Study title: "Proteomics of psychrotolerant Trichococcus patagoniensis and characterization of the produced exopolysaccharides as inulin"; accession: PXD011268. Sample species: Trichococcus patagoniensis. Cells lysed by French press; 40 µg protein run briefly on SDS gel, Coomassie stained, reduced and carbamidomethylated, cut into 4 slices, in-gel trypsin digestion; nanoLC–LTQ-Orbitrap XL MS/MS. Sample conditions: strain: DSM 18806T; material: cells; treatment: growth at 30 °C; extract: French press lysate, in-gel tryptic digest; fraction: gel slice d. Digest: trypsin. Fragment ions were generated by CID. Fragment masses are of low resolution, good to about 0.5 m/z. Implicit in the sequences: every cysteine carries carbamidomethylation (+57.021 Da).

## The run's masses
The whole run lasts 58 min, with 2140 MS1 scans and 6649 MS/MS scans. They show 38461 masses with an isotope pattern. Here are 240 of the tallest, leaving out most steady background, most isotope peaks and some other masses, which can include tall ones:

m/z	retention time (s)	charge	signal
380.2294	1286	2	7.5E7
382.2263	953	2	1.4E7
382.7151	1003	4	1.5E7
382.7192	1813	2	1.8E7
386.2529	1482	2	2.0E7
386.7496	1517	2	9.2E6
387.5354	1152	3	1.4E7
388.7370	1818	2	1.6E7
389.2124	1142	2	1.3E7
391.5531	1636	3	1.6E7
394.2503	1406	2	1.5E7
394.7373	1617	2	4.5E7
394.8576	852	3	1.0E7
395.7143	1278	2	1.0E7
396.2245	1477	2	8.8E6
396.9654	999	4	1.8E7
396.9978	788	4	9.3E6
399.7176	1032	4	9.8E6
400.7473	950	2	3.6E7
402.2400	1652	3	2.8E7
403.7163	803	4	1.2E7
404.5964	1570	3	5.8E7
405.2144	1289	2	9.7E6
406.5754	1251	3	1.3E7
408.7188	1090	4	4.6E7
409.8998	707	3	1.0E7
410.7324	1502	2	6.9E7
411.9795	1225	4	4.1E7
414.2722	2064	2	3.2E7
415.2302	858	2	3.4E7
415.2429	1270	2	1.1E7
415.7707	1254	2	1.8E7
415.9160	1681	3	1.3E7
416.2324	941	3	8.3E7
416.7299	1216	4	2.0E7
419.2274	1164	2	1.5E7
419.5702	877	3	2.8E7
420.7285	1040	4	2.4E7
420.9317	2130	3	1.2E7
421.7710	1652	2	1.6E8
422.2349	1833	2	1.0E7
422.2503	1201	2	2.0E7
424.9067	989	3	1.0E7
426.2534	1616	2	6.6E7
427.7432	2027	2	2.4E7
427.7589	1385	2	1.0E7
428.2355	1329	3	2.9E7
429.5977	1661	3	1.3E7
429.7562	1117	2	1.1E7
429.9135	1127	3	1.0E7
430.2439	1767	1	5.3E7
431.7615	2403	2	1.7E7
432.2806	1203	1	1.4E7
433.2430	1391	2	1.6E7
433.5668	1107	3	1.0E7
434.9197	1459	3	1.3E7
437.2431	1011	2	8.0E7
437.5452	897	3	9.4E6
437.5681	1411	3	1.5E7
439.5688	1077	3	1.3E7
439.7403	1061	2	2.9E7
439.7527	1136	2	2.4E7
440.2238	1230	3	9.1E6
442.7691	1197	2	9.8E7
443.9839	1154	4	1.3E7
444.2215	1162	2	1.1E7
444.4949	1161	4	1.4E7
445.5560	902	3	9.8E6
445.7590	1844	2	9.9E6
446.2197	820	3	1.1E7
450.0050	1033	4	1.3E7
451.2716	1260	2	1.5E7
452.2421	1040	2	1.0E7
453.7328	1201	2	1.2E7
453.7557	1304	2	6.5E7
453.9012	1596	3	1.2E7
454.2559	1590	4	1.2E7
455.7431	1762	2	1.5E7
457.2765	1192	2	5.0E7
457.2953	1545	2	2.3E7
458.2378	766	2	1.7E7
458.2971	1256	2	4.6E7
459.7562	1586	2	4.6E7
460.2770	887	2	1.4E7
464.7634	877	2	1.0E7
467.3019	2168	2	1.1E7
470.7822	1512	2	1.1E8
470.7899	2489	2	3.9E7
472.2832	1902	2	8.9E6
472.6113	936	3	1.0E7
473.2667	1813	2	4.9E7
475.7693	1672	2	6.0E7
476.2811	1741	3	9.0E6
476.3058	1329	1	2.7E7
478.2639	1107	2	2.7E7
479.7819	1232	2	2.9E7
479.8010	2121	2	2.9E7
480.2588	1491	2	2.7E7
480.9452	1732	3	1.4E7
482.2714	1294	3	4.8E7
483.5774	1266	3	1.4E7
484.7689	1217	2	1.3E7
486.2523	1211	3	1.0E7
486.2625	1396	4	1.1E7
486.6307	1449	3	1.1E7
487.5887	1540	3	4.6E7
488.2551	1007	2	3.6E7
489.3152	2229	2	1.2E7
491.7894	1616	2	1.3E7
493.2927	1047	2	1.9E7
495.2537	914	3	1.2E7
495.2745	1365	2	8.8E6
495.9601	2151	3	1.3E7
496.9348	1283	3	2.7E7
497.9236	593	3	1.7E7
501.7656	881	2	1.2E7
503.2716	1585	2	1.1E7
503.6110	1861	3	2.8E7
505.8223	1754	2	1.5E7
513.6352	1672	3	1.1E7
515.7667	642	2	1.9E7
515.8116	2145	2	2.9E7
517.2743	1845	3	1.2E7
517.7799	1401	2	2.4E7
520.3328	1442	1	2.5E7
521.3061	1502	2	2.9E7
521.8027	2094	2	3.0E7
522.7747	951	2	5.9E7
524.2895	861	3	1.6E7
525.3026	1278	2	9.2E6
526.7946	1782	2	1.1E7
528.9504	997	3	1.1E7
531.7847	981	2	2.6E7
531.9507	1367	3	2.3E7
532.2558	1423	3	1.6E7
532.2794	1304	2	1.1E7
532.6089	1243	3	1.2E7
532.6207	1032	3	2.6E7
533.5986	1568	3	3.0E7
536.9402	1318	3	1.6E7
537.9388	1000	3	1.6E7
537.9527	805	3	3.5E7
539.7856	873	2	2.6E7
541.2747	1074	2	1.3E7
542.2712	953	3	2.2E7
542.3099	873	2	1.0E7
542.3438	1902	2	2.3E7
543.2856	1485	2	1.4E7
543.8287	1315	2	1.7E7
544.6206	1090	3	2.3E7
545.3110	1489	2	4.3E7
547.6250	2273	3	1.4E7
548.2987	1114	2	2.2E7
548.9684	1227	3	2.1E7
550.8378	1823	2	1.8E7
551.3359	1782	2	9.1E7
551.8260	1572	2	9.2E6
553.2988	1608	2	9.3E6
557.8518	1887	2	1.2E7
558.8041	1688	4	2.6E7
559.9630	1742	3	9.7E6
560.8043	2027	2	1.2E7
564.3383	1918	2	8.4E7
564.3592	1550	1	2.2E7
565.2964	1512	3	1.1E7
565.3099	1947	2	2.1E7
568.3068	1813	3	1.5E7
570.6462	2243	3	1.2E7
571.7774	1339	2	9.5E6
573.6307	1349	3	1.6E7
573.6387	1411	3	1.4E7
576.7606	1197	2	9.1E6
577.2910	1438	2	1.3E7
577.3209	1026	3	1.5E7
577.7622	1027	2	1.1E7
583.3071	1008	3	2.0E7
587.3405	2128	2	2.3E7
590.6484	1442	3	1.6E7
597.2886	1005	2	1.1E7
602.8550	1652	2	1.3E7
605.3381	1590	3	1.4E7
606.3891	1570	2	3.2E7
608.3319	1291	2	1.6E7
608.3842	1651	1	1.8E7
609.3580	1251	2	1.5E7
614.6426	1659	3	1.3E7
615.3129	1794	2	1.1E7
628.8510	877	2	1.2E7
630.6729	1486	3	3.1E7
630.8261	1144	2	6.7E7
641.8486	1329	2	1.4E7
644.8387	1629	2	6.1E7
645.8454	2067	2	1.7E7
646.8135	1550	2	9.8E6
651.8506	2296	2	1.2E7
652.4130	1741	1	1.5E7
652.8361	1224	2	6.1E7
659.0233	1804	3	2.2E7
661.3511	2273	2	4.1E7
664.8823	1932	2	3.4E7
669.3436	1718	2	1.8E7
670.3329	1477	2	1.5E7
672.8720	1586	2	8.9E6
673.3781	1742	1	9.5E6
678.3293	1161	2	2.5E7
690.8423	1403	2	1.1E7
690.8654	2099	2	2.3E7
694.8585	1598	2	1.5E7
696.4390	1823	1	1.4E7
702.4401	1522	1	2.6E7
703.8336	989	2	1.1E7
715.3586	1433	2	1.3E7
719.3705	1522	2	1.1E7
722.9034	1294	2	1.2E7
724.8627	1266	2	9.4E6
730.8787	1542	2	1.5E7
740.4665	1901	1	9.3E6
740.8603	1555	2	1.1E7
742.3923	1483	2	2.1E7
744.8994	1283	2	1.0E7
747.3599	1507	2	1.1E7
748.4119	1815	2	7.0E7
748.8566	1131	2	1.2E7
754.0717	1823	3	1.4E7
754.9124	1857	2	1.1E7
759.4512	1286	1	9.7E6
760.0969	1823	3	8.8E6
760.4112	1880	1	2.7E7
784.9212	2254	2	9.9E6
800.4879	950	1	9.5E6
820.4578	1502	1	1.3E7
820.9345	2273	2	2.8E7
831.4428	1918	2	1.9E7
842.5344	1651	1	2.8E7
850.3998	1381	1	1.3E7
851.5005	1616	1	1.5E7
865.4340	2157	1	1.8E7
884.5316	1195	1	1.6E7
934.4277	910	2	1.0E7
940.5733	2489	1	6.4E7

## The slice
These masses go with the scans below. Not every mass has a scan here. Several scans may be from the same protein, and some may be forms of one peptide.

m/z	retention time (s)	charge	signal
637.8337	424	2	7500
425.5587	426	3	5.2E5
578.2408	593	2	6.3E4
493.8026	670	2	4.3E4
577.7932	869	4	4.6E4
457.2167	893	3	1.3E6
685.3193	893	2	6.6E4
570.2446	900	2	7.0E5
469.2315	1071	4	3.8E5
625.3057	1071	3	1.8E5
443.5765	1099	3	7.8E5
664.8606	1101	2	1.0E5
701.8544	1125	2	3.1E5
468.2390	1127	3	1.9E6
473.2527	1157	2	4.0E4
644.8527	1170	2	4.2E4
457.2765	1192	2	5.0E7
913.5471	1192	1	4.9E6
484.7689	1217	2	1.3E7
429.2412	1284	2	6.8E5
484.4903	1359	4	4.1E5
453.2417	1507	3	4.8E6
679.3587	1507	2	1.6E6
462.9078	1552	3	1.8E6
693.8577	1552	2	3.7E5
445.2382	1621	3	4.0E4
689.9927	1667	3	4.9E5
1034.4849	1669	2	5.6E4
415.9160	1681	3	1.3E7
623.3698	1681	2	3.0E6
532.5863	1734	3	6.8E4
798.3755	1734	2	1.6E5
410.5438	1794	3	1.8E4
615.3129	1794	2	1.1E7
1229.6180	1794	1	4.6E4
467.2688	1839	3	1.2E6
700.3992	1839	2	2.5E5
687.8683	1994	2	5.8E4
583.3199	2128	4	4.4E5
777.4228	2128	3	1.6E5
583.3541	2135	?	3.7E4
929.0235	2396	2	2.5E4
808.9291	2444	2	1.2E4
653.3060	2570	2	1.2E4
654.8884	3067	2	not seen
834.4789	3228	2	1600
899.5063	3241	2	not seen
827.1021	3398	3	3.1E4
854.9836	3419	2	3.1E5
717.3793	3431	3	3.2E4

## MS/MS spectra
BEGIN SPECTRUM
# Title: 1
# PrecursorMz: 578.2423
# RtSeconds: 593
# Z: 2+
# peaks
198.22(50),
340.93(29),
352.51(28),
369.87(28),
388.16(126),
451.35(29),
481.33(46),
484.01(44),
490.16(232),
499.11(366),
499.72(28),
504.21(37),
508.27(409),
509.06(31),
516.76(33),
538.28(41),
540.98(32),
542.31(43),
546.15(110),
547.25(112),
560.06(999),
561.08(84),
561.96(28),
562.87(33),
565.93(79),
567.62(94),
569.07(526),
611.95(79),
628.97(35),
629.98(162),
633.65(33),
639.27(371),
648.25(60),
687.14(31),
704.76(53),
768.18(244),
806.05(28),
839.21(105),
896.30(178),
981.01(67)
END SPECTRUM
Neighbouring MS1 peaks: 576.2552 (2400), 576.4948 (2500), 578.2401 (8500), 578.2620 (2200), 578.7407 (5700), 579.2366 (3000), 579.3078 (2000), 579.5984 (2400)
Top candidate: GTTGAEMGM[Oxidation]ER
Assignment confidence: confident, 99%
Lower-ranked matches: none close
Protein: Uridylate kinase (pyrH, A0A2T5IKA7)
Interpreted peaks: 388.16 is b5; 451.35 is y3; 490.16 is y4-H2O or y9-H2O++; 499.11 is y9++ or b6-H2O; 508.27 is y4; 569.07 is parent-H2O++; 639.27 is y5; 648.25 is b7; 687.14 is b8-H2O; 768.18 is y6; 839.21 is y7; 896.30 is y8

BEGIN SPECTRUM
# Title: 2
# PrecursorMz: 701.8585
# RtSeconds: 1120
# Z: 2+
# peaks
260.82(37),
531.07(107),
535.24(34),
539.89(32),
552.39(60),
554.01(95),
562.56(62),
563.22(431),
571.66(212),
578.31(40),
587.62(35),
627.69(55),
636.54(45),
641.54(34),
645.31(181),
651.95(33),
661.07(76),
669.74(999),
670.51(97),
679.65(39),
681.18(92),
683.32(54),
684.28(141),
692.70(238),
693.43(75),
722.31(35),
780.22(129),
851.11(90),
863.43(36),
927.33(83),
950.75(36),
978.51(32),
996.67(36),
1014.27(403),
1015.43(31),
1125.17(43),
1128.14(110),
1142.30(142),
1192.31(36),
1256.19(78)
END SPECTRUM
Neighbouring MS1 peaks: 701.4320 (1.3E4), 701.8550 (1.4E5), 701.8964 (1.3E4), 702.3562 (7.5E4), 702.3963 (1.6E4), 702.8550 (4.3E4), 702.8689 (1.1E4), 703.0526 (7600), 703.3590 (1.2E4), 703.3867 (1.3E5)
Top candidate: LFQSM[Oxidation]VENYKK
Assignment confidence: confident, 99%
Lower-ranked matches: none close
Protein: Phosphoribosylformylglycinamidine synthase subunit PurQ (purQ, A0A2T5IIG9)
Interpreted peaks: 260.82 is b2; 571.66 is y9++; 645.31 is y10++; 681.18 is y5; 692.70 is parent-H2O++; 722.31 is b6; 780.22 is y6; 851.11 is b7; 927.33 is y7; 1014.27 is y8; 1015.43 is y8 iso1; 1128.14 is b9; 1142.30 is y9

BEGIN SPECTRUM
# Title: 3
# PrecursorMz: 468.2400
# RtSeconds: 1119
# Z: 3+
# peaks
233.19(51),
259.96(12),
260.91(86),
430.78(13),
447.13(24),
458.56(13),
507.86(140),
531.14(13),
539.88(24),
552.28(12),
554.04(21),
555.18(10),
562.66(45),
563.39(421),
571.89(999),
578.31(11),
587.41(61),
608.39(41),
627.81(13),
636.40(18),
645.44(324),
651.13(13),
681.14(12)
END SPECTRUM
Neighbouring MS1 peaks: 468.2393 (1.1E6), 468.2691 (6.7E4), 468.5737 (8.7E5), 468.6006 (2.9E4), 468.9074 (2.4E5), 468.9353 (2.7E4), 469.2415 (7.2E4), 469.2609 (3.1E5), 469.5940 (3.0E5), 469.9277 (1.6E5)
Same neutral mass as scan 2, in a different charge state and at about the same time. Recurring here: scan 2's b2, y9++ and y10++.
Top candidate: LFQSM[Oxidation]VENYKK
Assignment confidence: confident, 99%
Lower-ranked matches: none close
Protein: Phosphoribosylformylglycinamidine synthase subunit PurQ (purQ, A0A2T5IIG9)
Interpreted peaks: 233.19 is a2; 260.91 is b2; 507.86 is y8++; 562.66 is y9-H2O++; 571.89 is y9++; 645.44 is y10++

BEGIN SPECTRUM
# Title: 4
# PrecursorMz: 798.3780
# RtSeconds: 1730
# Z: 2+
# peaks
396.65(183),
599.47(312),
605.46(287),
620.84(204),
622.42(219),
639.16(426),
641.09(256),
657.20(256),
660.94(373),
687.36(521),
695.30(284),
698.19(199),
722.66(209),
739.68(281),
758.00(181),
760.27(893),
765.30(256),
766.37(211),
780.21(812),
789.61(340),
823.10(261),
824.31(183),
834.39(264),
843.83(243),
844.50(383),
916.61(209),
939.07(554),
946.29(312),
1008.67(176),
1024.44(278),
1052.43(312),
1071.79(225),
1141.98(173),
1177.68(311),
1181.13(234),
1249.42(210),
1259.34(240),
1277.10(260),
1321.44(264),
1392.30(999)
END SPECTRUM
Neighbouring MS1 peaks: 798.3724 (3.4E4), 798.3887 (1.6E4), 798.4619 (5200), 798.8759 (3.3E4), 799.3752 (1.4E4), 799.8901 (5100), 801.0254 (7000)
Top candidate: ETIAELDYDQVDKG
Assignment confidence: confident, 99%
Lower-ranked matches: none close
Protein: Transcription termination/antitermination protein NusG (nusG, A0A2T5IJC4)
Interpreted peaks: 639.16 is b6-H2O; 657.20 is b6; 660.94 is y6; 939.07 is y8; 1052.43 is y9; 1181.13 is y10; 1259.34 is b11-H2O; 1277.10 is b11; 1392.30 is b12

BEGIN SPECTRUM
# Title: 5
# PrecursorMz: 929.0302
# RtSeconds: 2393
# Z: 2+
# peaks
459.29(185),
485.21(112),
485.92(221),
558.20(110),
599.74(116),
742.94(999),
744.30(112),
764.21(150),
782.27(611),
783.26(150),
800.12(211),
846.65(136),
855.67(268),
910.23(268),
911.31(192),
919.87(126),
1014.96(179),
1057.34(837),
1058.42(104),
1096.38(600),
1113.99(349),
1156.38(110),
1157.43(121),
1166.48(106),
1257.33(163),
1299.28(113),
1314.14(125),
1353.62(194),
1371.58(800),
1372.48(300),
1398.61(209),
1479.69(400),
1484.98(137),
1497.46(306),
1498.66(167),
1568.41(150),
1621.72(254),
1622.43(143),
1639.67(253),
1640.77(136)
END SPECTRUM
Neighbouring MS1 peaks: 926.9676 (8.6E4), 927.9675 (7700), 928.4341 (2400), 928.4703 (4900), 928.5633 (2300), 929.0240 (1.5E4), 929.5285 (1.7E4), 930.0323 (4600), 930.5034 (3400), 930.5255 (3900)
Top candidate: TSALIGGTVQSVGQVVAAAK
Assignment confidence: confident, 99%
Lower-ranked matches: none close
Protein: Putative integral membrane protein (TIGR00698 family) (C8U37_11083, A0A2T5IK22)
Interpreted peaks: 485.92 is b5; 558.20 is y6; 742.94 is y8 or y16++; 782.27 is b9-H2O; 783.26 is b9-H2O iso1; 800.12 is b9; 910.23 is b10-H2O; 911.31 is b10-H2O iso1; 919.87 is parent-H2O++; 1057.34 is y11; 1058.42 is y11 iso1; 1096.38 is b12-H2O; 1156.38 is y12; 1257.33 is y13; 1299.28 is b14; 1371.58 is y15; 1372.48 is y15 iso1; 1398.61 is b15; 1497.46 is b16; 1568.41 is b17; 1621.72 is b18-H2O; 1622.43 is b18-NH3; 1639.67 is b18; 1640.77 is b18 iso1

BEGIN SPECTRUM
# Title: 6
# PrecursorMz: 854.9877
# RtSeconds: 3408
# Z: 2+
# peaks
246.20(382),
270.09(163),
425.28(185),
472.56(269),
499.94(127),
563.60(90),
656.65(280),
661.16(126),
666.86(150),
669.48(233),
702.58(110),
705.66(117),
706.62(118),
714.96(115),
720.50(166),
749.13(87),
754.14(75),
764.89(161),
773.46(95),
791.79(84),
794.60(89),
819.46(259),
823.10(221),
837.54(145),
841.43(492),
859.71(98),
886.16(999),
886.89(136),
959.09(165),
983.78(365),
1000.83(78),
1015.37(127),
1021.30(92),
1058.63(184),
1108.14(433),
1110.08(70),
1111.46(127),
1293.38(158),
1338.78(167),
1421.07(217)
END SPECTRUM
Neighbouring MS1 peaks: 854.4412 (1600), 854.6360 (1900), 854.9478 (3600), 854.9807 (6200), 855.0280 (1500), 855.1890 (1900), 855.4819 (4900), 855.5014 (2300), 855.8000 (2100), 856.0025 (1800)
Top candidate: [Acetyl]-SQLPLIEAITQGQLR
Assignment confidence: probable, 90%
Lower-ranked matches: none close
Protein: Large ribosomal subunit protein bL19 (rplS, A0A2T5IAE0)
Interpreted peaks: 669.48 is y12++; 823.10 is b7; 886.16 is y8; 1015.37 is y9; 1108.14 is b10; 1293.38 is b12

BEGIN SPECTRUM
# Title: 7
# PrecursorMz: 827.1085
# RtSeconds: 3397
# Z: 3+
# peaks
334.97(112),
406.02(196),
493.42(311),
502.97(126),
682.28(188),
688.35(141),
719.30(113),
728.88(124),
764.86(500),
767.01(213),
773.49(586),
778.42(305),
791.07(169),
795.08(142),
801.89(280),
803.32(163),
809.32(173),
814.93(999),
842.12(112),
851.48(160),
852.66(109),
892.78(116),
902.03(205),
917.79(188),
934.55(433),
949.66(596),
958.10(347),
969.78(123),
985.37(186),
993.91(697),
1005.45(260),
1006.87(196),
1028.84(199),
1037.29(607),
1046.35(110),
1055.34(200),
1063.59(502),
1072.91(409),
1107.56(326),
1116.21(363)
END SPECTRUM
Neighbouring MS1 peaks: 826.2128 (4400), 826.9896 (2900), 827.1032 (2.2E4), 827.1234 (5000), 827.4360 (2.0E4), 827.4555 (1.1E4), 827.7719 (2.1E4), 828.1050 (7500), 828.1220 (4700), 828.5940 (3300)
Top candidate: SNKNIYAQLIDDVAGVTLASASTK
Assignment confidence: confident, 99%
Lower-ranked matches: none close
Protein: Large ribosomal subunit protein uL18 (rplR, A0A2T5IP88)
Interpreted peaks: 334.97 is y3; 406.02 is y4; 493.42 is y5; 688.35 is b12++; 728.88 is b13-H2O++; 773.49 is b14++; 778.42 is y8; 801.89 is b15++; 851.48 is b16++; 902.03 is b17++; 934.55 is y10; 949.66 is b18-H2O++; 993.91 is b19++; 1005.45 is y11; 1037.29 is b20++; 1072.91 is b21++; 1107.56 is b22-H2O++

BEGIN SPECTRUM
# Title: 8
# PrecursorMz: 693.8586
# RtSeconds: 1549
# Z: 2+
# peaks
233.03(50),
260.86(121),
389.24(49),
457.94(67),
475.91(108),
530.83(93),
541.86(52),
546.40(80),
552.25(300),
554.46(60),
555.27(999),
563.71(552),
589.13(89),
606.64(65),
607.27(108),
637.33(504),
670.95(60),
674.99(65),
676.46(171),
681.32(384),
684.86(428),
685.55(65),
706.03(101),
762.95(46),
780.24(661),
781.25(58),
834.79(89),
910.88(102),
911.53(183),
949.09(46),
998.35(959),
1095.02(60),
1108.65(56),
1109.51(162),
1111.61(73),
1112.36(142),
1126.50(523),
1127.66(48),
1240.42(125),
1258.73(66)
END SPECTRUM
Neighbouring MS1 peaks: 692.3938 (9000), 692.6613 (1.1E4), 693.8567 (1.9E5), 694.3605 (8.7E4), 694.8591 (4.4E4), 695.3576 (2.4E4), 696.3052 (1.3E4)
Relative to scan 3, this peptide measures about 16.00 Da lighter. The peaks in common include that scan's b2. Shifted by that mass, divided by the ion's charge: that scan's y9++ to 563.71, y10++ to 637.33.
Top candidate: LFQSMVENYKK
Assignment confidence: confident, 99%
Lower-ranked matches: none close
Protein: Phosphoribosylformylglycinamidine synthase subunit PurQ (purQ, A0A2T5IIG9)
Interpreted peaks: 233.03 is a2; 260.86 is b2; 389.24 is b3; 457.94 is b4-H2O; 475.91 is b4; 552.25 is y4; 563.71 is y9++; 589.13 is b5-H2O; 607.27 is b5; 637.33 is y10++; 681.32 is y5; 684.86 is parent-H2O++; 706.03 is b6; 780.24 is y6; 781.25 is y6 iso1; 911.53 is y7; 949.09 is b8; 998.35 is y8; 1109.51 is y9-NH3; 1112.36 is b9; 1126.50 is y9; 1127.66 is y9 iso1; 1240.42 is b10

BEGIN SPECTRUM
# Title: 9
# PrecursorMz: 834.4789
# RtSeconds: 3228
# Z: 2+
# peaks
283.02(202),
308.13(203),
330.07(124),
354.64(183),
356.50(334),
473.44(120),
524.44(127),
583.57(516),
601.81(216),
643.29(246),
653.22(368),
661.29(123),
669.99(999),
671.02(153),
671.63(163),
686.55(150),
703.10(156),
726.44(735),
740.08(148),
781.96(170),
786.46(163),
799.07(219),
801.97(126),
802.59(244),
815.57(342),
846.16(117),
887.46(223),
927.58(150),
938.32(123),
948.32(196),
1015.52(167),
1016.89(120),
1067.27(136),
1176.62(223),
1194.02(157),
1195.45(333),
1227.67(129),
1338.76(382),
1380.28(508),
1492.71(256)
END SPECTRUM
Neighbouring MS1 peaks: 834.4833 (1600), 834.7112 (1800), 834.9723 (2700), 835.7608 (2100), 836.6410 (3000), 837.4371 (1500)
Top candidate: SQ[Deamidated]LPLIEAITQGQLR
Assignment confidence: probable, 90%
Lower-ranked matches: SQLPLIEAITQGQLR with an M+1 precursor (unlikely, 5%)
Protein: Large ribosomal subunit protein bL19 (rplS, A0A2T5IAE0)
Interpreted peaks (top candidate): 330.07 is b3; 473.44 is y4; 653.22 is b6; 669.99 is y12++; 726.44 is y13++; 815.57 is y7; 948.32 is b9-H2O; 1015.52 is y9; 1067.27 is b10; 1195.45 is b11; 1338.76 is y12

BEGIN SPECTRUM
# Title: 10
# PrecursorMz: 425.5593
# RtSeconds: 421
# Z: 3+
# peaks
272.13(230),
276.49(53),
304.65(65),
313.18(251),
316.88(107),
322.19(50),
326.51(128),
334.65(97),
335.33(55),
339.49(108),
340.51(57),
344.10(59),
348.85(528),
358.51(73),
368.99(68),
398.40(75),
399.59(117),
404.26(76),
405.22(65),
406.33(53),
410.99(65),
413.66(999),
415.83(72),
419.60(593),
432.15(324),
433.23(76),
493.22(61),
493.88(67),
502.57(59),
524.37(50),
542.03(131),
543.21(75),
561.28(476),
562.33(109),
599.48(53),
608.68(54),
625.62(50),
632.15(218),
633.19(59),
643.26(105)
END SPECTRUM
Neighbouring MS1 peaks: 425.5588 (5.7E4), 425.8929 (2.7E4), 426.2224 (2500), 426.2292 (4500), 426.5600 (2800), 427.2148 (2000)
Top candidate: RKISGTAECPR
Assignment confidence: confident, 99%
Lower-ranked matches: none close
Protein: Large ribosomal subunit protein uL18 (rplR, A0A2T5IP88)
Interpreted peaks: 272.13 is y2; 313.18 is b6-H2O++; 316.88 is y5++; 322.19 is b6++; 348.85 is b7-H2O++; 419.60 is parent-H2O+++; 432.15 is y3; 433.23 is y3 iso1; 561.28 is y4; 562.33 is y4 iso1; 632.15 is y5; 633.19 is y5 iso1; 643.26 is b6

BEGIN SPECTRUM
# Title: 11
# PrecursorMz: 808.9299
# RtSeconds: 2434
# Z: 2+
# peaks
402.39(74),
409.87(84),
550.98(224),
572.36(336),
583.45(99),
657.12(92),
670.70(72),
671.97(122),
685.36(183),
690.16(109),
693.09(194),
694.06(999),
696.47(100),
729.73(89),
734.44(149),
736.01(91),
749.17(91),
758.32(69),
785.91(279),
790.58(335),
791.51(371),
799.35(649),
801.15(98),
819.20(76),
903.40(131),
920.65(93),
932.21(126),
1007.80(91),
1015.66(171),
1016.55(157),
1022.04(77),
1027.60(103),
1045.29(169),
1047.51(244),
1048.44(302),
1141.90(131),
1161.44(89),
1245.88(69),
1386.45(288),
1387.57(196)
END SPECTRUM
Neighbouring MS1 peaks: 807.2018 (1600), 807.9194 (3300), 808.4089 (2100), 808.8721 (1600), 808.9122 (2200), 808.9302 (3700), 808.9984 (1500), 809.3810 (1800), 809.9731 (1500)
Top candidate: LSFQDVEILPGENR
Assignment confidence: possible, 50%
Lower-ranked matches: anything else (possible, 50%)
Protein: Holo-[acyl-carrier-protein] synthase (acpS, A0A2T5IF29), if the peptide is right
Interpreted peaks: 572.36 is y5; 685.36 is y6; 690.16 is b6; 801.15 is b7-H2O; 819.20 is b7; 932.21 is b8; 1027.60 is b9-H2O; 1045.29 is b9

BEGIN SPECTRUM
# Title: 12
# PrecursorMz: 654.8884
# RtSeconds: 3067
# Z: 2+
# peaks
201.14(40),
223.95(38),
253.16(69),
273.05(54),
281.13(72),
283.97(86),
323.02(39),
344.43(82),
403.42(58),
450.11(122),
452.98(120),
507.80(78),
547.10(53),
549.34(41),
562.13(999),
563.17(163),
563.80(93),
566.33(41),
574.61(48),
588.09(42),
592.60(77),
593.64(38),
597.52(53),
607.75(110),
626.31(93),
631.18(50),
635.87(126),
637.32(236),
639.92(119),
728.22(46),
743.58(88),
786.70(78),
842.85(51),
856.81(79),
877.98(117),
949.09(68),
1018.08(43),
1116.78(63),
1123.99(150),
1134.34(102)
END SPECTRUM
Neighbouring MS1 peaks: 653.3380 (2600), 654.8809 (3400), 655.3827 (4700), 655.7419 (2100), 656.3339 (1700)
Top candidate: NAPGILDLLQVR
Assignment confidence: probable, 90%
Lower-ranked matches: none close
Protein: Beta-phosphoglucomutase (C8U37_10466, A0A2T5INP5)
Interpreted peaks: 549.34 is b6-NH3; 562.13 is y10++; 566.33 is b6; 743.58 is y6; 856.81 is y7; 1116.78 is b11-H2O; 1123.99 is y10

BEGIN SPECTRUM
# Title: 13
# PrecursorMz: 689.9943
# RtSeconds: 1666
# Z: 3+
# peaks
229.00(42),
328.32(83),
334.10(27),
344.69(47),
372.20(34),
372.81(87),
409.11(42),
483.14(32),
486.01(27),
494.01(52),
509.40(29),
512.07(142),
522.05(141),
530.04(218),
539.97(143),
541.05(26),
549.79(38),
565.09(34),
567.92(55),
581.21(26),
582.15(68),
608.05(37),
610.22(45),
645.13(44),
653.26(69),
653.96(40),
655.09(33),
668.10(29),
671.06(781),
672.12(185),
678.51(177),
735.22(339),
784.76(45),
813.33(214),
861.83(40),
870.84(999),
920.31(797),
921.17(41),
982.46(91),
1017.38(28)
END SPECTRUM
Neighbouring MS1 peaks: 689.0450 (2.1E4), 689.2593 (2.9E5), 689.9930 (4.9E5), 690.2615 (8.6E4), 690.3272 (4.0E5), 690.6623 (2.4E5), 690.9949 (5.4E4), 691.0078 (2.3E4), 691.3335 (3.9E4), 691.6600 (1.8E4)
Top candidate: NNVDGVYSSDPMKDLNATK
Assignment confidence: confident, 99%
Lower-ranked matches: none close
Protein: Uridylate kinase (pyrH, A0A2T5IKA7)
Interpreted peaks: 229.00 is b2; 328.32 is b3; 483.14 is b5-NH3; 509.40 is y9++; 582.15 is b6-NH3; 610.22 is y11++; 653.96 is y12++; 735.22 is y13++; 784.76 is y14++; 813.33 is y15++; 870.84 is y16++; 920.31 is y8 or y17++; 1017.38 is y9

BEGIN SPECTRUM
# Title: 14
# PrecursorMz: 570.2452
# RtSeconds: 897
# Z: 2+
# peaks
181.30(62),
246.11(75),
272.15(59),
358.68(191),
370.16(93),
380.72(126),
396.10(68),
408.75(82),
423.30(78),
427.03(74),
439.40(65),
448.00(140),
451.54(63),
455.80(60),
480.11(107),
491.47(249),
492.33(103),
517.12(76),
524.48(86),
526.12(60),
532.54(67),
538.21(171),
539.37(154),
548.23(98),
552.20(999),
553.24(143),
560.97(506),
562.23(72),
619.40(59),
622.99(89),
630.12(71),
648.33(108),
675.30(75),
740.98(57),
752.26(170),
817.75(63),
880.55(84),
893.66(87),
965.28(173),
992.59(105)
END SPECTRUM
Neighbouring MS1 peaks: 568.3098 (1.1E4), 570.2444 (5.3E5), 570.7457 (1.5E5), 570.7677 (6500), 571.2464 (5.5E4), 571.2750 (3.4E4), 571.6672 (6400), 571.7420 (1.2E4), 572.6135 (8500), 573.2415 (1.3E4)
Against scan 1, this peptide measures about 15.99 Da lighter. Shared peaks include that scan's b7. Shifted by that mass: that scan's y5 to 622.99, y6 to 752.26, y8 to 880.55.
Top candidate: GTTGAEMGMER
Assignment confidence: confident, 99%
Lower-ranked matches: none close
Protein: Uridylate kinase (pyrH, A0A2T5IKA7)
Interpreted peaks: 370.16 is b5-H2O; 491.47 is y9++; 517.12 is b6; 560.97 is parent-H2O++; 622.99 is y5; 630.12 is b7-H2O; 648.33 is b7; 752.26 is y6; 880.55 is y8; 965.28 is b10

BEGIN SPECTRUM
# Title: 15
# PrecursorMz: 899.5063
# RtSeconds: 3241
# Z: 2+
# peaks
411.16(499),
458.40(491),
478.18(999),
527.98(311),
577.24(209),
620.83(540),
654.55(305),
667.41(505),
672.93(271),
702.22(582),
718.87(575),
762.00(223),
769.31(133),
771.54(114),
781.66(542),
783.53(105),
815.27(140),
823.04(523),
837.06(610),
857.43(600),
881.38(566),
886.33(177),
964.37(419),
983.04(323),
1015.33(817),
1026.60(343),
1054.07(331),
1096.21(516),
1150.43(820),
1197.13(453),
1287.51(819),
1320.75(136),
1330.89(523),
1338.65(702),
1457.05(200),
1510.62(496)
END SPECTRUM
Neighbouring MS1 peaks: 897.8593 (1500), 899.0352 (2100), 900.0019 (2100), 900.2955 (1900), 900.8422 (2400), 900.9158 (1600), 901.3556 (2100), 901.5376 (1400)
Against scan 9, this peptide measures about 130.05 Da heavier. Shared peaks include scan 9's y7, y9 and y12.
Top candidate: MSQLPLIEAITQGQLR
Assignment confidence: probable, 90%
Lower-ranked matches: none close
Protein: Large ribosomal subunit protein bL19 (rplS, A0A2T5IAE0)
Interpreted peaks: 702.22 is y6; 815.27 is y7; 886.33 is y8; 1015.33 is y9; 1338.65 is y12; 1510.62 is b14

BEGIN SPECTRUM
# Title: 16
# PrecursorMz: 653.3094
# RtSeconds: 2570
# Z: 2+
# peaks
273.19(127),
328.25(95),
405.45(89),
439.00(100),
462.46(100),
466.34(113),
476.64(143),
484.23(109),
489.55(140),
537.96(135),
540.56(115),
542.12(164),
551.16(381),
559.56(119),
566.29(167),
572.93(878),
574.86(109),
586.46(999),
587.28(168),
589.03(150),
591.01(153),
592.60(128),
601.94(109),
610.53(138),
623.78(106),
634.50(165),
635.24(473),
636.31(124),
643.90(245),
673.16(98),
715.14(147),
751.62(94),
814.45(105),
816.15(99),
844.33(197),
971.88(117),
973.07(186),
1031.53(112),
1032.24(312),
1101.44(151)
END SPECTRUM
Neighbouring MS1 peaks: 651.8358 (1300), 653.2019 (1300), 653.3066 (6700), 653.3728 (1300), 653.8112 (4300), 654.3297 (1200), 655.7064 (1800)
Top candidate: SWAAWLEKEAD
Assignment confidence: probable, 95%
Lower-ranked matches: none close
Protein: dITP/XTP pyrophosphatase (C8U37_109122, A0A2T5IKL8)
Interpreted peaks: 551.16 is b9++; 586.46 is b10++; 591.01 is y5; 601.94 is b5; 715.14 is b6; 844.33 is b7; 1032.24 is y9; 1101.44 is b9

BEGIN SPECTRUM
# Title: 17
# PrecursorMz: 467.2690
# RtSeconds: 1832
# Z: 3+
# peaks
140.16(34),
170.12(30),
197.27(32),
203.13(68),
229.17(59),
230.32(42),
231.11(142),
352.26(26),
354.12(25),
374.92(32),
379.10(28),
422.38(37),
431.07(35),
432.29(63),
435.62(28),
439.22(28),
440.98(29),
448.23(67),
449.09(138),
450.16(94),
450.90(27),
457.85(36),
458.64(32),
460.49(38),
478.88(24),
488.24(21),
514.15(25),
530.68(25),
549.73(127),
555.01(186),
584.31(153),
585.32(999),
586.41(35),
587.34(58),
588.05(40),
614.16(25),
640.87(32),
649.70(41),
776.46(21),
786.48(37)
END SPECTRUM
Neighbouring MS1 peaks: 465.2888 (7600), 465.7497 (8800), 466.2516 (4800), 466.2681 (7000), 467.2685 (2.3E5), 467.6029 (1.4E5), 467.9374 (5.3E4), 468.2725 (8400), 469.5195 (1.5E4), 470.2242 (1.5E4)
Top candidate: TEAAAAVGKLIAER
Assignment confidence: confident, 99%
Lower-ranked matches: none close
Protein: Large ribosomal subunit protein uL18 (rplR, A0A2T5IP88)
Interpreted peaks: 203.13 is a2; 231.11 is b2; 478.88 is y9++; 488.24 is y4; 549.73 is y11++; 584.31 is y5-NH3; 585.32 is y12++; 786.48 is y7

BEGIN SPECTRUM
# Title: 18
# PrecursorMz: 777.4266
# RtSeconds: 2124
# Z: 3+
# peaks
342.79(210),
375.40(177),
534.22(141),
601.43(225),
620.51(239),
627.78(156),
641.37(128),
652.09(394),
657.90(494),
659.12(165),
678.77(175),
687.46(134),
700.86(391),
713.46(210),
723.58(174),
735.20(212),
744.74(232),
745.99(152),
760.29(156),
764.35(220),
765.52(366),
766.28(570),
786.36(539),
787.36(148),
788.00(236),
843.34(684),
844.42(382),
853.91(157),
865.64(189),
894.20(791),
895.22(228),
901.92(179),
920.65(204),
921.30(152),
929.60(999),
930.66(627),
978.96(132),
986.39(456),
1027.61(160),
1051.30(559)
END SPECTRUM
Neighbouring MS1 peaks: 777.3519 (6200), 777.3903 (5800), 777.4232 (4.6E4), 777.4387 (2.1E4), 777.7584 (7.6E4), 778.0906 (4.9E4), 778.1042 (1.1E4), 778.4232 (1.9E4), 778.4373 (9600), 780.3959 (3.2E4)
Top candidate: ETEIATGTKTEAAAAVGKLIAER
Assignment confidence: confident, 99%
Lower-ranked matches: none close
Protein: Large ribosomal subunit protein uL18 (rplR, A0A2T5IP88)
Interpreted peaks: 375.40 is y3; 601.43 is y5; 657.90 is y20+++; 700.86 is y14++ or y21+++; 723.58 is b15++; 786.36 is y7; 787.36 is y7 iso1; 843.34 is y17++; 865.64 is b18++; 894.20 is y18++; 920.65 is y19-H2O++; 929.60 is y19++; 978.96 is b20++; 986.39 is y20++; 1027.61 is y10

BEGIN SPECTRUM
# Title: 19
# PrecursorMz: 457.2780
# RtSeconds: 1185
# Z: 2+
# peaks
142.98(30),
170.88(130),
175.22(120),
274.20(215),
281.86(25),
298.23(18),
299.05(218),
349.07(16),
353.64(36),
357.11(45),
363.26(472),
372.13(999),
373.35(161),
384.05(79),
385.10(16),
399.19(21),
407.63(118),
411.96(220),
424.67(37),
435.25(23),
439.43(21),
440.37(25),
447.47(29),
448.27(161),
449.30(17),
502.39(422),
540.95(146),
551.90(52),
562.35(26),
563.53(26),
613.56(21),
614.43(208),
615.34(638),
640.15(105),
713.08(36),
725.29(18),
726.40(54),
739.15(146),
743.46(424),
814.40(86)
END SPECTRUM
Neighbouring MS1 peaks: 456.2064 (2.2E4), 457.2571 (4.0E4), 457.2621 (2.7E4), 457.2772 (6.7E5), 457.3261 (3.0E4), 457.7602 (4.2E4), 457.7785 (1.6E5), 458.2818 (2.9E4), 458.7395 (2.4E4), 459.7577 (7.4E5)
Top candidate: VAQIEVVR
Assignment confidence: confident, 99%
Lower-ranked matches: none close
Protein: Large ribosomal subunit protein bL19 (rplS, A0A2T5IAE0)
Interpreted peaks: 142.98 is a2; 170.88 is b2; 175.22 is y1; 274.20 is y2; 299.05 is b3; 363.26 is y6-H2O++; 372.13 is y6++; 407.63 is y7++; 411.96 is b4; 448.27 is parent-H2O++; 502.39 is y4; 615.34 is y5; 640.15 is b6; 725.29 is y6-H2O; 726.40 is y6-NH3; 739.15 is b7; 743.46 is y6; 814.40 is y7

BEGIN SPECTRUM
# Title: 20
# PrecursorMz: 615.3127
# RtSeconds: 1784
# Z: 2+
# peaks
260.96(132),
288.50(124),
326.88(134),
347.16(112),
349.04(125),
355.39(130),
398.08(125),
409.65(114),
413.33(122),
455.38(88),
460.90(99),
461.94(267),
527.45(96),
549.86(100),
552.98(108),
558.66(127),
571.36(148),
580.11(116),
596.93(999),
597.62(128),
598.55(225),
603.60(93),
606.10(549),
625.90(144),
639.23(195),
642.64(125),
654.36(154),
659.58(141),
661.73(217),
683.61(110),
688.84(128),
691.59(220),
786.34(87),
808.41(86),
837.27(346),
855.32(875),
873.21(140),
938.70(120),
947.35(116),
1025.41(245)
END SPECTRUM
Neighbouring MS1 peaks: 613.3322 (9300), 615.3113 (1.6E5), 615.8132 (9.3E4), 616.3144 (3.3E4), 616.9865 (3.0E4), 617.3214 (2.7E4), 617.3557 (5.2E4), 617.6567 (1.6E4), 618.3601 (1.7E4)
Top candidate: GFGISETYTVR
Assignment confidence: probable, 90%
Lower-ranked matches: none close
Protein: Large ribosomal subunit protein bL19 (rplS, A0A2T5IAE0)
Interpreted peaks: 347.16 is a4; 606.10 is parent-H2O++; 639.23 is y5; 837.27 is b8-H2O; 855.32 is y7; 1025.41 is y9

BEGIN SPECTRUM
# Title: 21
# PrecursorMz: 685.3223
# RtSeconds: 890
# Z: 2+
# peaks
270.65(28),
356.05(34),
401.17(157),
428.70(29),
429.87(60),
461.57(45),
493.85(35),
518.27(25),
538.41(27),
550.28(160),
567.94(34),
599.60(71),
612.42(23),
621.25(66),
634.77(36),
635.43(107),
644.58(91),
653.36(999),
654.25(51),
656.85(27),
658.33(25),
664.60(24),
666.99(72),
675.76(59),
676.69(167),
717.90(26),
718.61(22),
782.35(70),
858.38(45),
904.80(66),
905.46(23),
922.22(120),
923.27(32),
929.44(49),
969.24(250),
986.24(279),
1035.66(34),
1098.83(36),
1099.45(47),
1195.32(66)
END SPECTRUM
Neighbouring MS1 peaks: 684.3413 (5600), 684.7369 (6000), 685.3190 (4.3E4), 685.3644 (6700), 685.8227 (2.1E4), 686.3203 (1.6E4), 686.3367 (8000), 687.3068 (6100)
Top candidate: GNVLGM[Oxidation]M[Oxidation]PHPER
Assignment confidence: confident, 99%
Lower-ranked matches: none close
Protein: Phosphoribosylformylglycinamidine synthase subunit PurQ (purQ, A0A2T5IIG9)
Interpreted peaks: 356.05 is a4; 401.17 is y3; 493.85 is y8++; 538.41 is y4; 550.28 is y9++; 635.43 is y5; 656.85 is y11++; 782.35 is y6; 929.44 is y7; 969.24 is b9; 986.24 is y8; 1099.45 is y9; 1195.32 is b11

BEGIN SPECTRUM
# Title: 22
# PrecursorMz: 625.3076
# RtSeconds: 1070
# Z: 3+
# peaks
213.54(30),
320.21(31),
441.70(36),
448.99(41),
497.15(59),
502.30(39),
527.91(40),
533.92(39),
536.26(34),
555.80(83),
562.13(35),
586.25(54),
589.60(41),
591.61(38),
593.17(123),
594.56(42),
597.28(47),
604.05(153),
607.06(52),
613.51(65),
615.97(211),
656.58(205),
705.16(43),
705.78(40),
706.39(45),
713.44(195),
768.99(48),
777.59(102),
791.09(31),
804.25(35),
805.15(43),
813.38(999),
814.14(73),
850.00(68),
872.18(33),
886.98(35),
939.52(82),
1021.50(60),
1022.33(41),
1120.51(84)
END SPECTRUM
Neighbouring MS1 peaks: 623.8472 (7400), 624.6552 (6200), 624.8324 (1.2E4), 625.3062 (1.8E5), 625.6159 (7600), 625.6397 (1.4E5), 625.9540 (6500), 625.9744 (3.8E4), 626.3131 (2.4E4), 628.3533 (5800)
Top candidate: TM[Oxidation]AELSDVEKNQISHR
Assignment confidence: confident, 99%
Lower-ranked matches: none close
Protein: dITP/XTP pyrophosphatase (C8U37_109122, A0A2T5IKL8)
Interpreted peaks: 320.21 is b3; 441.70 is y7++; 448.99 is b4; 555.80 is y9++; 562.13 is b5; 613.51 is y10++; 656.58 is y11++; 713.44 is y12++; 777.59 is y13++; 813.38 is y14++; 886.98 is y15++; 1120.51 is b10

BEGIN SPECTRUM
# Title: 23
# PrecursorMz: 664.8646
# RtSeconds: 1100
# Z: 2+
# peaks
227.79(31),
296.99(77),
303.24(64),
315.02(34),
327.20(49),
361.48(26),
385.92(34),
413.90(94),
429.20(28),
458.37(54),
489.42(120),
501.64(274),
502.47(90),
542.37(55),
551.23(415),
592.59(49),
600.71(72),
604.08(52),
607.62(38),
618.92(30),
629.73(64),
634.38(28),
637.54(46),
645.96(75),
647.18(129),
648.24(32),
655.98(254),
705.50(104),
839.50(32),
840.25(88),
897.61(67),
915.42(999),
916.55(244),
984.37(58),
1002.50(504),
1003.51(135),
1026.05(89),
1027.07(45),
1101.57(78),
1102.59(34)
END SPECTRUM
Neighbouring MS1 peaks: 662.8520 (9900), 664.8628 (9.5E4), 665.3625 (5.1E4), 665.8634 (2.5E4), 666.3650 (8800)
Top candidate: AGVVSPITDADRK
Assignment confidence: confident, 99%
Lower-ranked matches: none close
Protein: P-type Ca(2+) transporter (C8U37_10563, A0A2T5IMW7)
Interpreted peaks: 303.24 is y2; 327.20 is b4; 413.90 is b5; 458.37 is y8++; 489.42 is y4; 501.64 is y9++; 551.23 is y10++; 600.71 is y11++; 604.08 is y5; 655.98 is parent-H2O++; 705.50 is y6; 840.25 is b9; 915.42 is y8; 916.55 is y8 iso1; 984.37 is y9-H2O; 1002.50 is y9; 1003.51 is y9 iso1; 1101.57 is y10; 1102.59 is y10 iso1

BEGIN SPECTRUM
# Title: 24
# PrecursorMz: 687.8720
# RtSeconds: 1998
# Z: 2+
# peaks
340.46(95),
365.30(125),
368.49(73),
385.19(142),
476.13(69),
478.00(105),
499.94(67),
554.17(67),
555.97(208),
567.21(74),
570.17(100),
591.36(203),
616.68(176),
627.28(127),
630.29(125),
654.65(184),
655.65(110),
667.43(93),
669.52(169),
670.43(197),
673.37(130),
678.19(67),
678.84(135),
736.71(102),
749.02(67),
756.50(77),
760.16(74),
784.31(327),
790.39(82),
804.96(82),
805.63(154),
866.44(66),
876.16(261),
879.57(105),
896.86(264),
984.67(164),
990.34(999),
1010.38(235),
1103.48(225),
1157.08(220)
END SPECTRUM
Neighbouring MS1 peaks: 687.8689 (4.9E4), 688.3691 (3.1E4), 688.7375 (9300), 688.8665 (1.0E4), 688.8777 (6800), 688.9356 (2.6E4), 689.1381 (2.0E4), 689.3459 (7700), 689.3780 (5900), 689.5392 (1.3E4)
Top candidate: AAEINADVILM[Oxidation]AK
Assignment confidence: confident, 99%
Lower-ranked matches: none close
Protein: Uridylate kinase (pyrH, A0A2T5IKA7)
Interpreted peaks: 365.30 is y3; 385.19 is b4; 478.00 is y4; 570.17 is b6; 591.36 is y5; 616.68 is y11++; 673.37 is y6-NH3; 678.84 is parent-H2O++; 784.31 is b8; 876.16 is y8; 990.34 is y9; 1010.38 is b10; 1103.48 is y10

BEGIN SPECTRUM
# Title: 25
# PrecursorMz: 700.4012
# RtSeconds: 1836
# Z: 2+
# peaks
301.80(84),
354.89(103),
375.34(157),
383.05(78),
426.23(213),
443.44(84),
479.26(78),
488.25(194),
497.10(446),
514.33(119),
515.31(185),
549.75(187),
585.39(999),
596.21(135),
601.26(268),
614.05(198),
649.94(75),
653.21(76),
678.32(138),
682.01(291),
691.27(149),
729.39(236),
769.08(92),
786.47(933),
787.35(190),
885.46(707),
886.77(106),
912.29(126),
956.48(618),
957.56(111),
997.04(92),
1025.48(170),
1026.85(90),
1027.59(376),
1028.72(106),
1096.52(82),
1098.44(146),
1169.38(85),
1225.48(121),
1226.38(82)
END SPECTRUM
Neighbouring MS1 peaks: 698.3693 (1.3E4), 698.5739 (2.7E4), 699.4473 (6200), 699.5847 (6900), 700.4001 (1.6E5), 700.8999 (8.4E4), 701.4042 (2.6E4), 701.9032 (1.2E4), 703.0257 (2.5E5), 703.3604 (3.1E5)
Same neutral mass as scan 17, in a different charge state and at about the same time. Shared peaks include scan 17's y4, y7, y9++, y11++ and y12++.
Top candidate: TEAAAAVGKLIAER
Assignment confidence: confident, 99%
Lower-ranked matches: none close
Protein: Large ribosomal subunit protein uL18 (rplR, A0A2T5IP88)
Interpreted peaks: 301.80 is b3; 354.89 is b4-H2O; 375.34 is y3; 426.23 is b5-H2O; 443.44 is y8++; 479.26 is y9++; 488.25 is y4; 497.10 is b6-H2O; 514.33 is y10++; 515.31 is b6; 549.75 is y11++; 585.39 is y12++; 596.21 is b7-H2O; 601.26 is y5; 614.05 is b7; 649.94 is y13++; 653.21 is b8-H2O; 691.27 is parent-H2O++; 729.39 is y6; 786.47 is y7; 787.35 is y7 iso1; 885.46 is y8; 912.29 is b10; 956.48 is y9; 957.56 is y9 iso1; 1025.48 is b11; 1027.59 is y10; 1028.72 is y10 iso1; 1096.52 is b12; 1098.44 is y11; 1169.38 is y12; 1225.48 is b13; 1226.38 is b13 iso1

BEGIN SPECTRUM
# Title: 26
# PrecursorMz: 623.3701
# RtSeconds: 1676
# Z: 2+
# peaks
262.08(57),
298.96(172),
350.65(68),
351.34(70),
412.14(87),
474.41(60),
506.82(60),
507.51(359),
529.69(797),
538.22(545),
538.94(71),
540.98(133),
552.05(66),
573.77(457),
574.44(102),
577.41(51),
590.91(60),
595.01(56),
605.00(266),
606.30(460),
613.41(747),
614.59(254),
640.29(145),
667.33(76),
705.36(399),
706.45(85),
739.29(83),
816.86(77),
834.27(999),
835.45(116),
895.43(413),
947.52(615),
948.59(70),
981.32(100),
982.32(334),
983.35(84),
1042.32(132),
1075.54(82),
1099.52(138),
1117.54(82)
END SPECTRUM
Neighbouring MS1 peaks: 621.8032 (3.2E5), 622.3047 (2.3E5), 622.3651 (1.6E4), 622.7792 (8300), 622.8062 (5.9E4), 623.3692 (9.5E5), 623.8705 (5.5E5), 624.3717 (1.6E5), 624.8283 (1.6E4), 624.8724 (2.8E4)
Against scan 19, this peptide measures about 332.18 Da heavier. Recurring here: scan 19's b3, b4, b6 and b7. Moved by the same mass, divided by the ion's charge: scan 19's y2 to 606.30 (y5 here), y4 to 834.27 (y7 here), y5 to 947.52 (y8 here), y6 to 1075.54 (y9 here), y6++ to 538.22 (y9++ here).
Top candidate: VAQIEVVRFGK
Assignment confidence: confident, 99%
Lower-ranked matches: none close
Protein: Large ribosomal subunit protein bL19 (rplS, A0A2T5IAE0)
Interpreted peaks: 298.96 is b3; 412.14 is b4; 474.41 is y8++; 538.22 is y9++; 573.77 is y10++; 606.30 is y5; 640.29 is b6; 705.36 is y6; 706.45 is y6 iso1; 739.29 is b7; 834.27 is y7; 835.45 is y7 iso1; 895.43 is b8; 947.52 is y8; 948.59 is y8 iso1; 1075.54 is y9; 1099.52 is b10

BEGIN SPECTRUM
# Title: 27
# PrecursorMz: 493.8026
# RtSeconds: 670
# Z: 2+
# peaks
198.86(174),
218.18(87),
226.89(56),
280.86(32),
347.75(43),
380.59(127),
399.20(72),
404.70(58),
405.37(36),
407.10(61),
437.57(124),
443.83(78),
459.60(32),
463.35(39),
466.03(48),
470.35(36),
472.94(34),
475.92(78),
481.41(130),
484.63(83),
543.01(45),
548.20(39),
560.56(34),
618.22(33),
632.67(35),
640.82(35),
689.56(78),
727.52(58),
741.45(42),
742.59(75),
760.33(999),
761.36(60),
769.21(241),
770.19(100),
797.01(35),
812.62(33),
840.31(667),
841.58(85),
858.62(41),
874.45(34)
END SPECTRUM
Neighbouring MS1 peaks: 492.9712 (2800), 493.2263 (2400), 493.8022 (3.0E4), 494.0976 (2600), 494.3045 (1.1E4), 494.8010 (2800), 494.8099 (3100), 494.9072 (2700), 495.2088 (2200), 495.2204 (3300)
Top candidate: LIAERSVAK
Assignment confidence: confident, 99%
Lower-ranked matches: none close
Protein: Large ribosomal subunit protein uL18 (rplR, A0A2T5IP88)
Interpreted peaks: 198.86 is a2; 218.18 is y2; 226.89 is b2; 380.59 is y7++; 399.20 is a4; 437.57 is y8++; 484.63 is parent-H2O++; 760.33 is y7; 761.36 is y7 iso1; 769.21 is b7; 770.19 is b7 iso1; 840.31 is b8

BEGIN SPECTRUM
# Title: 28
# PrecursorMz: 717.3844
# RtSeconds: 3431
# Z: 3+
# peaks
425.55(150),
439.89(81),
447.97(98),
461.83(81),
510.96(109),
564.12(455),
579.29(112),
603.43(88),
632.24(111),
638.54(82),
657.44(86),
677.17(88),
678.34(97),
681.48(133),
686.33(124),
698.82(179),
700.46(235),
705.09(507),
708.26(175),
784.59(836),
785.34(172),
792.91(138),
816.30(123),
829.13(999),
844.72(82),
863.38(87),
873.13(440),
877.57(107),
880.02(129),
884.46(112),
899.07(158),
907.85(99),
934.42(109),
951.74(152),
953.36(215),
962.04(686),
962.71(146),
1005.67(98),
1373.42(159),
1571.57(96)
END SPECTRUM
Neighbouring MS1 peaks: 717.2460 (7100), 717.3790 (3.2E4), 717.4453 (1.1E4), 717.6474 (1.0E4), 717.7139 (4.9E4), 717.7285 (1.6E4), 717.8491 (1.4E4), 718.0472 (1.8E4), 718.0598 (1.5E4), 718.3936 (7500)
Compared with scan 7, the neutral mass is about 329.17 Da lighter. The peaks in common include that scan's y10 and y11. Moved by the same mass, divided by the ion's charge: that scan's b19++ to 829.13 (b16++ here), b20++ to 873.13 (b17++ here).
Top candidate: NIYAQLIDDVAGVTLASASTK
Assignment confidence: probable, 90%
Lower-ranked matches: none close
Protein: Large ribosomal subunit protein uL18 (rplR, A0A2T5IP88)
Interpreted peaks: 564.12 is y6; 677.17 is y7; 686.33 is b6-NH3; 816.30 is b7; 829.13 is b16++; 873.13 is b17++; 877.57 is y9; 934.42 is y10; 962.04 is y19++; 1005.67 is y11

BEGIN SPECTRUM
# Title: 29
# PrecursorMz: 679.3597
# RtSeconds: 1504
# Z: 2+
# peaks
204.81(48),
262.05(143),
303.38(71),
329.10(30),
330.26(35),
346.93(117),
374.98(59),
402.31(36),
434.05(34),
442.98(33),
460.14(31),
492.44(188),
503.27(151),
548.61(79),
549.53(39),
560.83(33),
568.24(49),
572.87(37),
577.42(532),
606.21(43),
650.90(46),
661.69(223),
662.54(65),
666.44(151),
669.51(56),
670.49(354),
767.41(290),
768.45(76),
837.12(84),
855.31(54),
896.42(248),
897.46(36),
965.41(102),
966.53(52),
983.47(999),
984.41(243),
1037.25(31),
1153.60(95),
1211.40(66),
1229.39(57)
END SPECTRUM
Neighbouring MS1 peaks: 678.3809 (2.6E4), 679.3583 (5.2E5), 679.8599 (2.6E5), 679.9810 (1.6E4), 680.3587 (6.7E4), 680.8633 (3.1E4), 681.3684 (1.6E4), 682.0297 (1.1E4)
Relative to scan 20, this peptide measures about 128.09 Da heavier. Shifted by that mass: that scan's y5 to 767.41 (y6 here), y7 to 983.47 (y8 here), y9 to 1153.60 (y10 here).
Top candidate: GFGISETYTVRK
Assignment confidence: confident, 99%
Lower-ranked matches: none close
Protein: Large ribosomal subunit protein bL19 (rplS, A0A2T5IAE0)
Interpreted peaks: 262.05 is b3; 402.31 is y3; 434.05 is a5; 492.44 is y8++; 503.27 is y4; 568.24 is y10-H2O++; 577.42 is y10++; 606.21 is b11++; 650.90 is y11++; 666.44 is y5; 670.49 is parent-H2O++; 767.41 is y6; 768.45 is y6 iso1; 855.31 is b8; 896.42 is y7; 897.46 is y7 iso1; 965.41 is y8-H2O; 983.47 is y8; 984.41 is y8 iso1; 1153.60 is y10

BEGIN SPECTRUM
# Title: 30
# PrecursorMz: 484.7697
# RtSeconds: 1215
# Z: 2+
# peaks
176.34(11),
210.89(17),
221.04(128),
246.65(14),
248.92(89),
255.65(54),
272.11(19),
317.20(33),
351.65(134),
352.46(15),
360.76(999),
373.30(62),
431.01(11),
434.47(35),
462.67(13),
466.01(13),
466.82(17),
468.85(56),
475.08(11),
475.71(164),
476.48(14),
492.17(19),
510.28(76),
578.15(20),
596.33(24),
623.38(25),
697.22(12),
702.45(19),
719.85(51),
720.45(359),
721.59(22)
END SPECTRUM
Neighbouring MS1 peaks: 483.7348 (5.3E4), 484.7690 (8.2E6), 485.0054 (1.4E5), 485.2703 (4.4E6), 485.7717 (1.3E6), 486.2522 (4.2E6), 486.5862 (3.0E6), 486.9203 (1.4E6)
Top candidate: TFPLHTPR
Assignment confidence: confident, 99%
Lower-ranked matches: none close
Protein: Large ribosomal subunit protein bL19 (rplS, A0A2T5IAE0)
Interpreted peaks: 221.04 is a2; 255.65 is y4++; 351.65 is y6-H2O++; 360.76 is y6++; 373.30 is y3; 434.47 is y7++; 475.71 is parent-H2O++; 510.28 is y4; 596.33 is b5; 623.38 is y5; 720.45 is y6; 721.59 is y6 iso1

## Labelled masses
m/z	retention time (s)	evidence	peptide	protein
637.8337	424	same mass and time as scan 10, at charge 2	RKISGTAECPR	rplR
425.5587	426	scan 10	RKISGTAECPR	rplR
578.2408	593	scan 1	GTTGAEMGM[Oxidation]ER	pyrH
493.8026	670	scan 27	LIAERSVAK	rplR
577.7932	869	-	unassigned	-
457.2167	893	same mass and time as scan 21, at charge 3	GNVLGM[Oxidation]M[Oxidation]PHPER	purQ
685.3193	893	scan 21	GNVLGM[Oxidation]M[Oxidation]PHPER	purQ
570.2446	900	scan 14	GTTGAEMGMER	pyrH
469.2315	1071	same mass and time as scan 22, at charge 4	TM[Oxidation]AELSDVEKNQISHR	dITP/XTP pyrophosphatase (A0A2T5IKL8)
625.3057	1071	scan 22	TM[Oxidation]AELSDVEKNQISHR	dITP/XTP pyrophosphatase (A0A2T5IKL8)
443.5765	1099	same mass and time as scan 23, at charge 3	AGVVSPITDADRK	P-type Ca(2+) transporter (A0A2T5IMW7)
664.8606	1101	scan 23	AGVVSPITDADRK	P-type Ca(2+) transporter (A0A2T5IMW7)
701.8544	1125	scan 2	LFQSM[Oxidation]VENYKK	purQ
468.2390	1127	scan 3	LFQSM[Oxidation]VENYKK	purQ
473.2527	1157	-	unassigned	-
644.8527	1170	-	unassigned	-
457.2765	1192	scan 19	VAQIEVVR	rplS
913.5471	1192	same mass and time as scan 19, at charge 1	VAQIEVVR	rplS
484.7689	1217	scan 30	TFPLHTPR	rplS
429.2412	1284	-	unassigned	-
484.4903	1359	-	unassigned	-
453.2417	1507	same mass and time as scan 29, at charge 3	GFGISETYTVRK	rplS
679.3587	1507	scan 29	GFGISETYTVRK	rplS
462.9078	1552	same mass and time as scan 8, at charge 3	LFQSMVENYKK	purQ
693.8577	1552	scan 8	LFQSMVENYKK	purQ
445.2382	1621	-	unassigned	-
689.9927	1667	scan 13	NNVDGVYSSDPMKDLNATK	pyrH
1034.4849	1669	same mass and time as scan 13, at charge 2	NNVDGVYSSDPMKDLNATK	pyrH
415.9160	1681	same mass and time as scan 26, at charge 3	VAQIEVVRFGK	rplS
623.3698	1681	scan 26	VAQIEVVRFGK	rplS
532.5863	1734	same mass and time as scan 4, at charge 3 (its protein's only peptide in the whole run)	ETIAELDYDQVDKG	nusG (rests on one peptide)
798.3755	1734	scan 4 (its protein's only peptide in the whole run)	ETIAELDYDQVDKG	nusG (rests on one peptide)
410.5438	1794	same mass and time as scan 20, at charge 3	GFGISETYTVR	rplS
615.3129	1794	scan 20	GFGISETYTVR	rplS
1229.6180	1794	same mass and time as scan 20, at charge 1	GFGISETYTVR	rplS
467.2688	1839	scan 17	TEAAAAVGKLIAER	rplR
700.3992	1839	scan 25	TEAAAAVGKLIAER	rplR
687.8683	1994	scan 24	AAEINADVILM[Oxidation]AK	pyrH
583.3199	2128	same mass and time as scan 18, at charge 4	ETEIATGTKTEAAAAVGKLIAER	rplR
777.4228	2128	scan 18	ETEIATGTKTEAAAAVGKLIAER	rplR
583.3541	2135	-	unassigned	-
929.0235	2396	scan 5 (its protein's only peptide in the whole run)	TSALIGGTVQSVGQVVAAAK	Putative integral membrane protein (TIGR00698 family) (A0A2T5IK22) (rests on one peptide)
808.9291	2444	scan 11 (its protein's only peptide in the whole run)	LSFQDVEILPGENR (uncertain)	acpS, if the peptide is right (rests on one peptide)
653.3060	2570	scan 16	SWAAWLEKEAD	dITP/XTP pyrophosphatase (A0A2T5IKL8)
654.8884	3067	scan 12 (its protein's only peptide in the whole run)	NAPGILDLLQVR	Beta-phosphoglucomutase (A0A2T5INP5) (rests on one peptide)
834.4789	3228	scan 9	SQ[Deamidated]LPLIEAITQGQLR	rplS
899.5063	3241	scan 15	MSQLPLIEAITQGQLR	rplS
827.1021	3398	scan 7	SNKNIYAQLIDDVAGVTLASASTK	rplR
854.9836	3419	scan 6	[Acetyl]-SQLPLIEAITQGQLR	rplS
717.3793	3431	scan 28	NIYAQLIDDVAGVTLASASTK	rplR

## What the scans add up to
- Scans 1, 13, 14 and 24: 3 peptides of Uridylate kinase (pyrH, A0A2T5IKA7). These scans cover residues 60-70 and 150-181 of its 240 residues.
- Scans 2, 3, 8 and 21: 2 peptides of Phosphoribosylformylglycinamidine synthase subunit PurQ (purQ, A0A2T5IIG9). These scans cover residues 187-198 and 212-222 of its 226 residues.
- Scans 6, 9, 15, 19, 20, 26, 29 and 30: 7 peptides of Large ribosomal subunit protein bL19 (rplS, A0A2T5IAE0). These scans cover residues 1-16, 54-65 and 75-93 of its 117 residues.
- Scans 7, 10, 17, 18, 25, 27 and 28: 6 peptides of Large ribosomal subunit protein uL18 (rplR, A0A2T5IP88). These scans cover residues 20-30 and 36-86 of its 118 residues.
- Scans 16 and 22: 2 peptides of dITP/XTP pyrophosphatase (C8U37_109122, A0A2T5IKL8). These scans cover residues 172-187 and 197-207 of its 207 residues.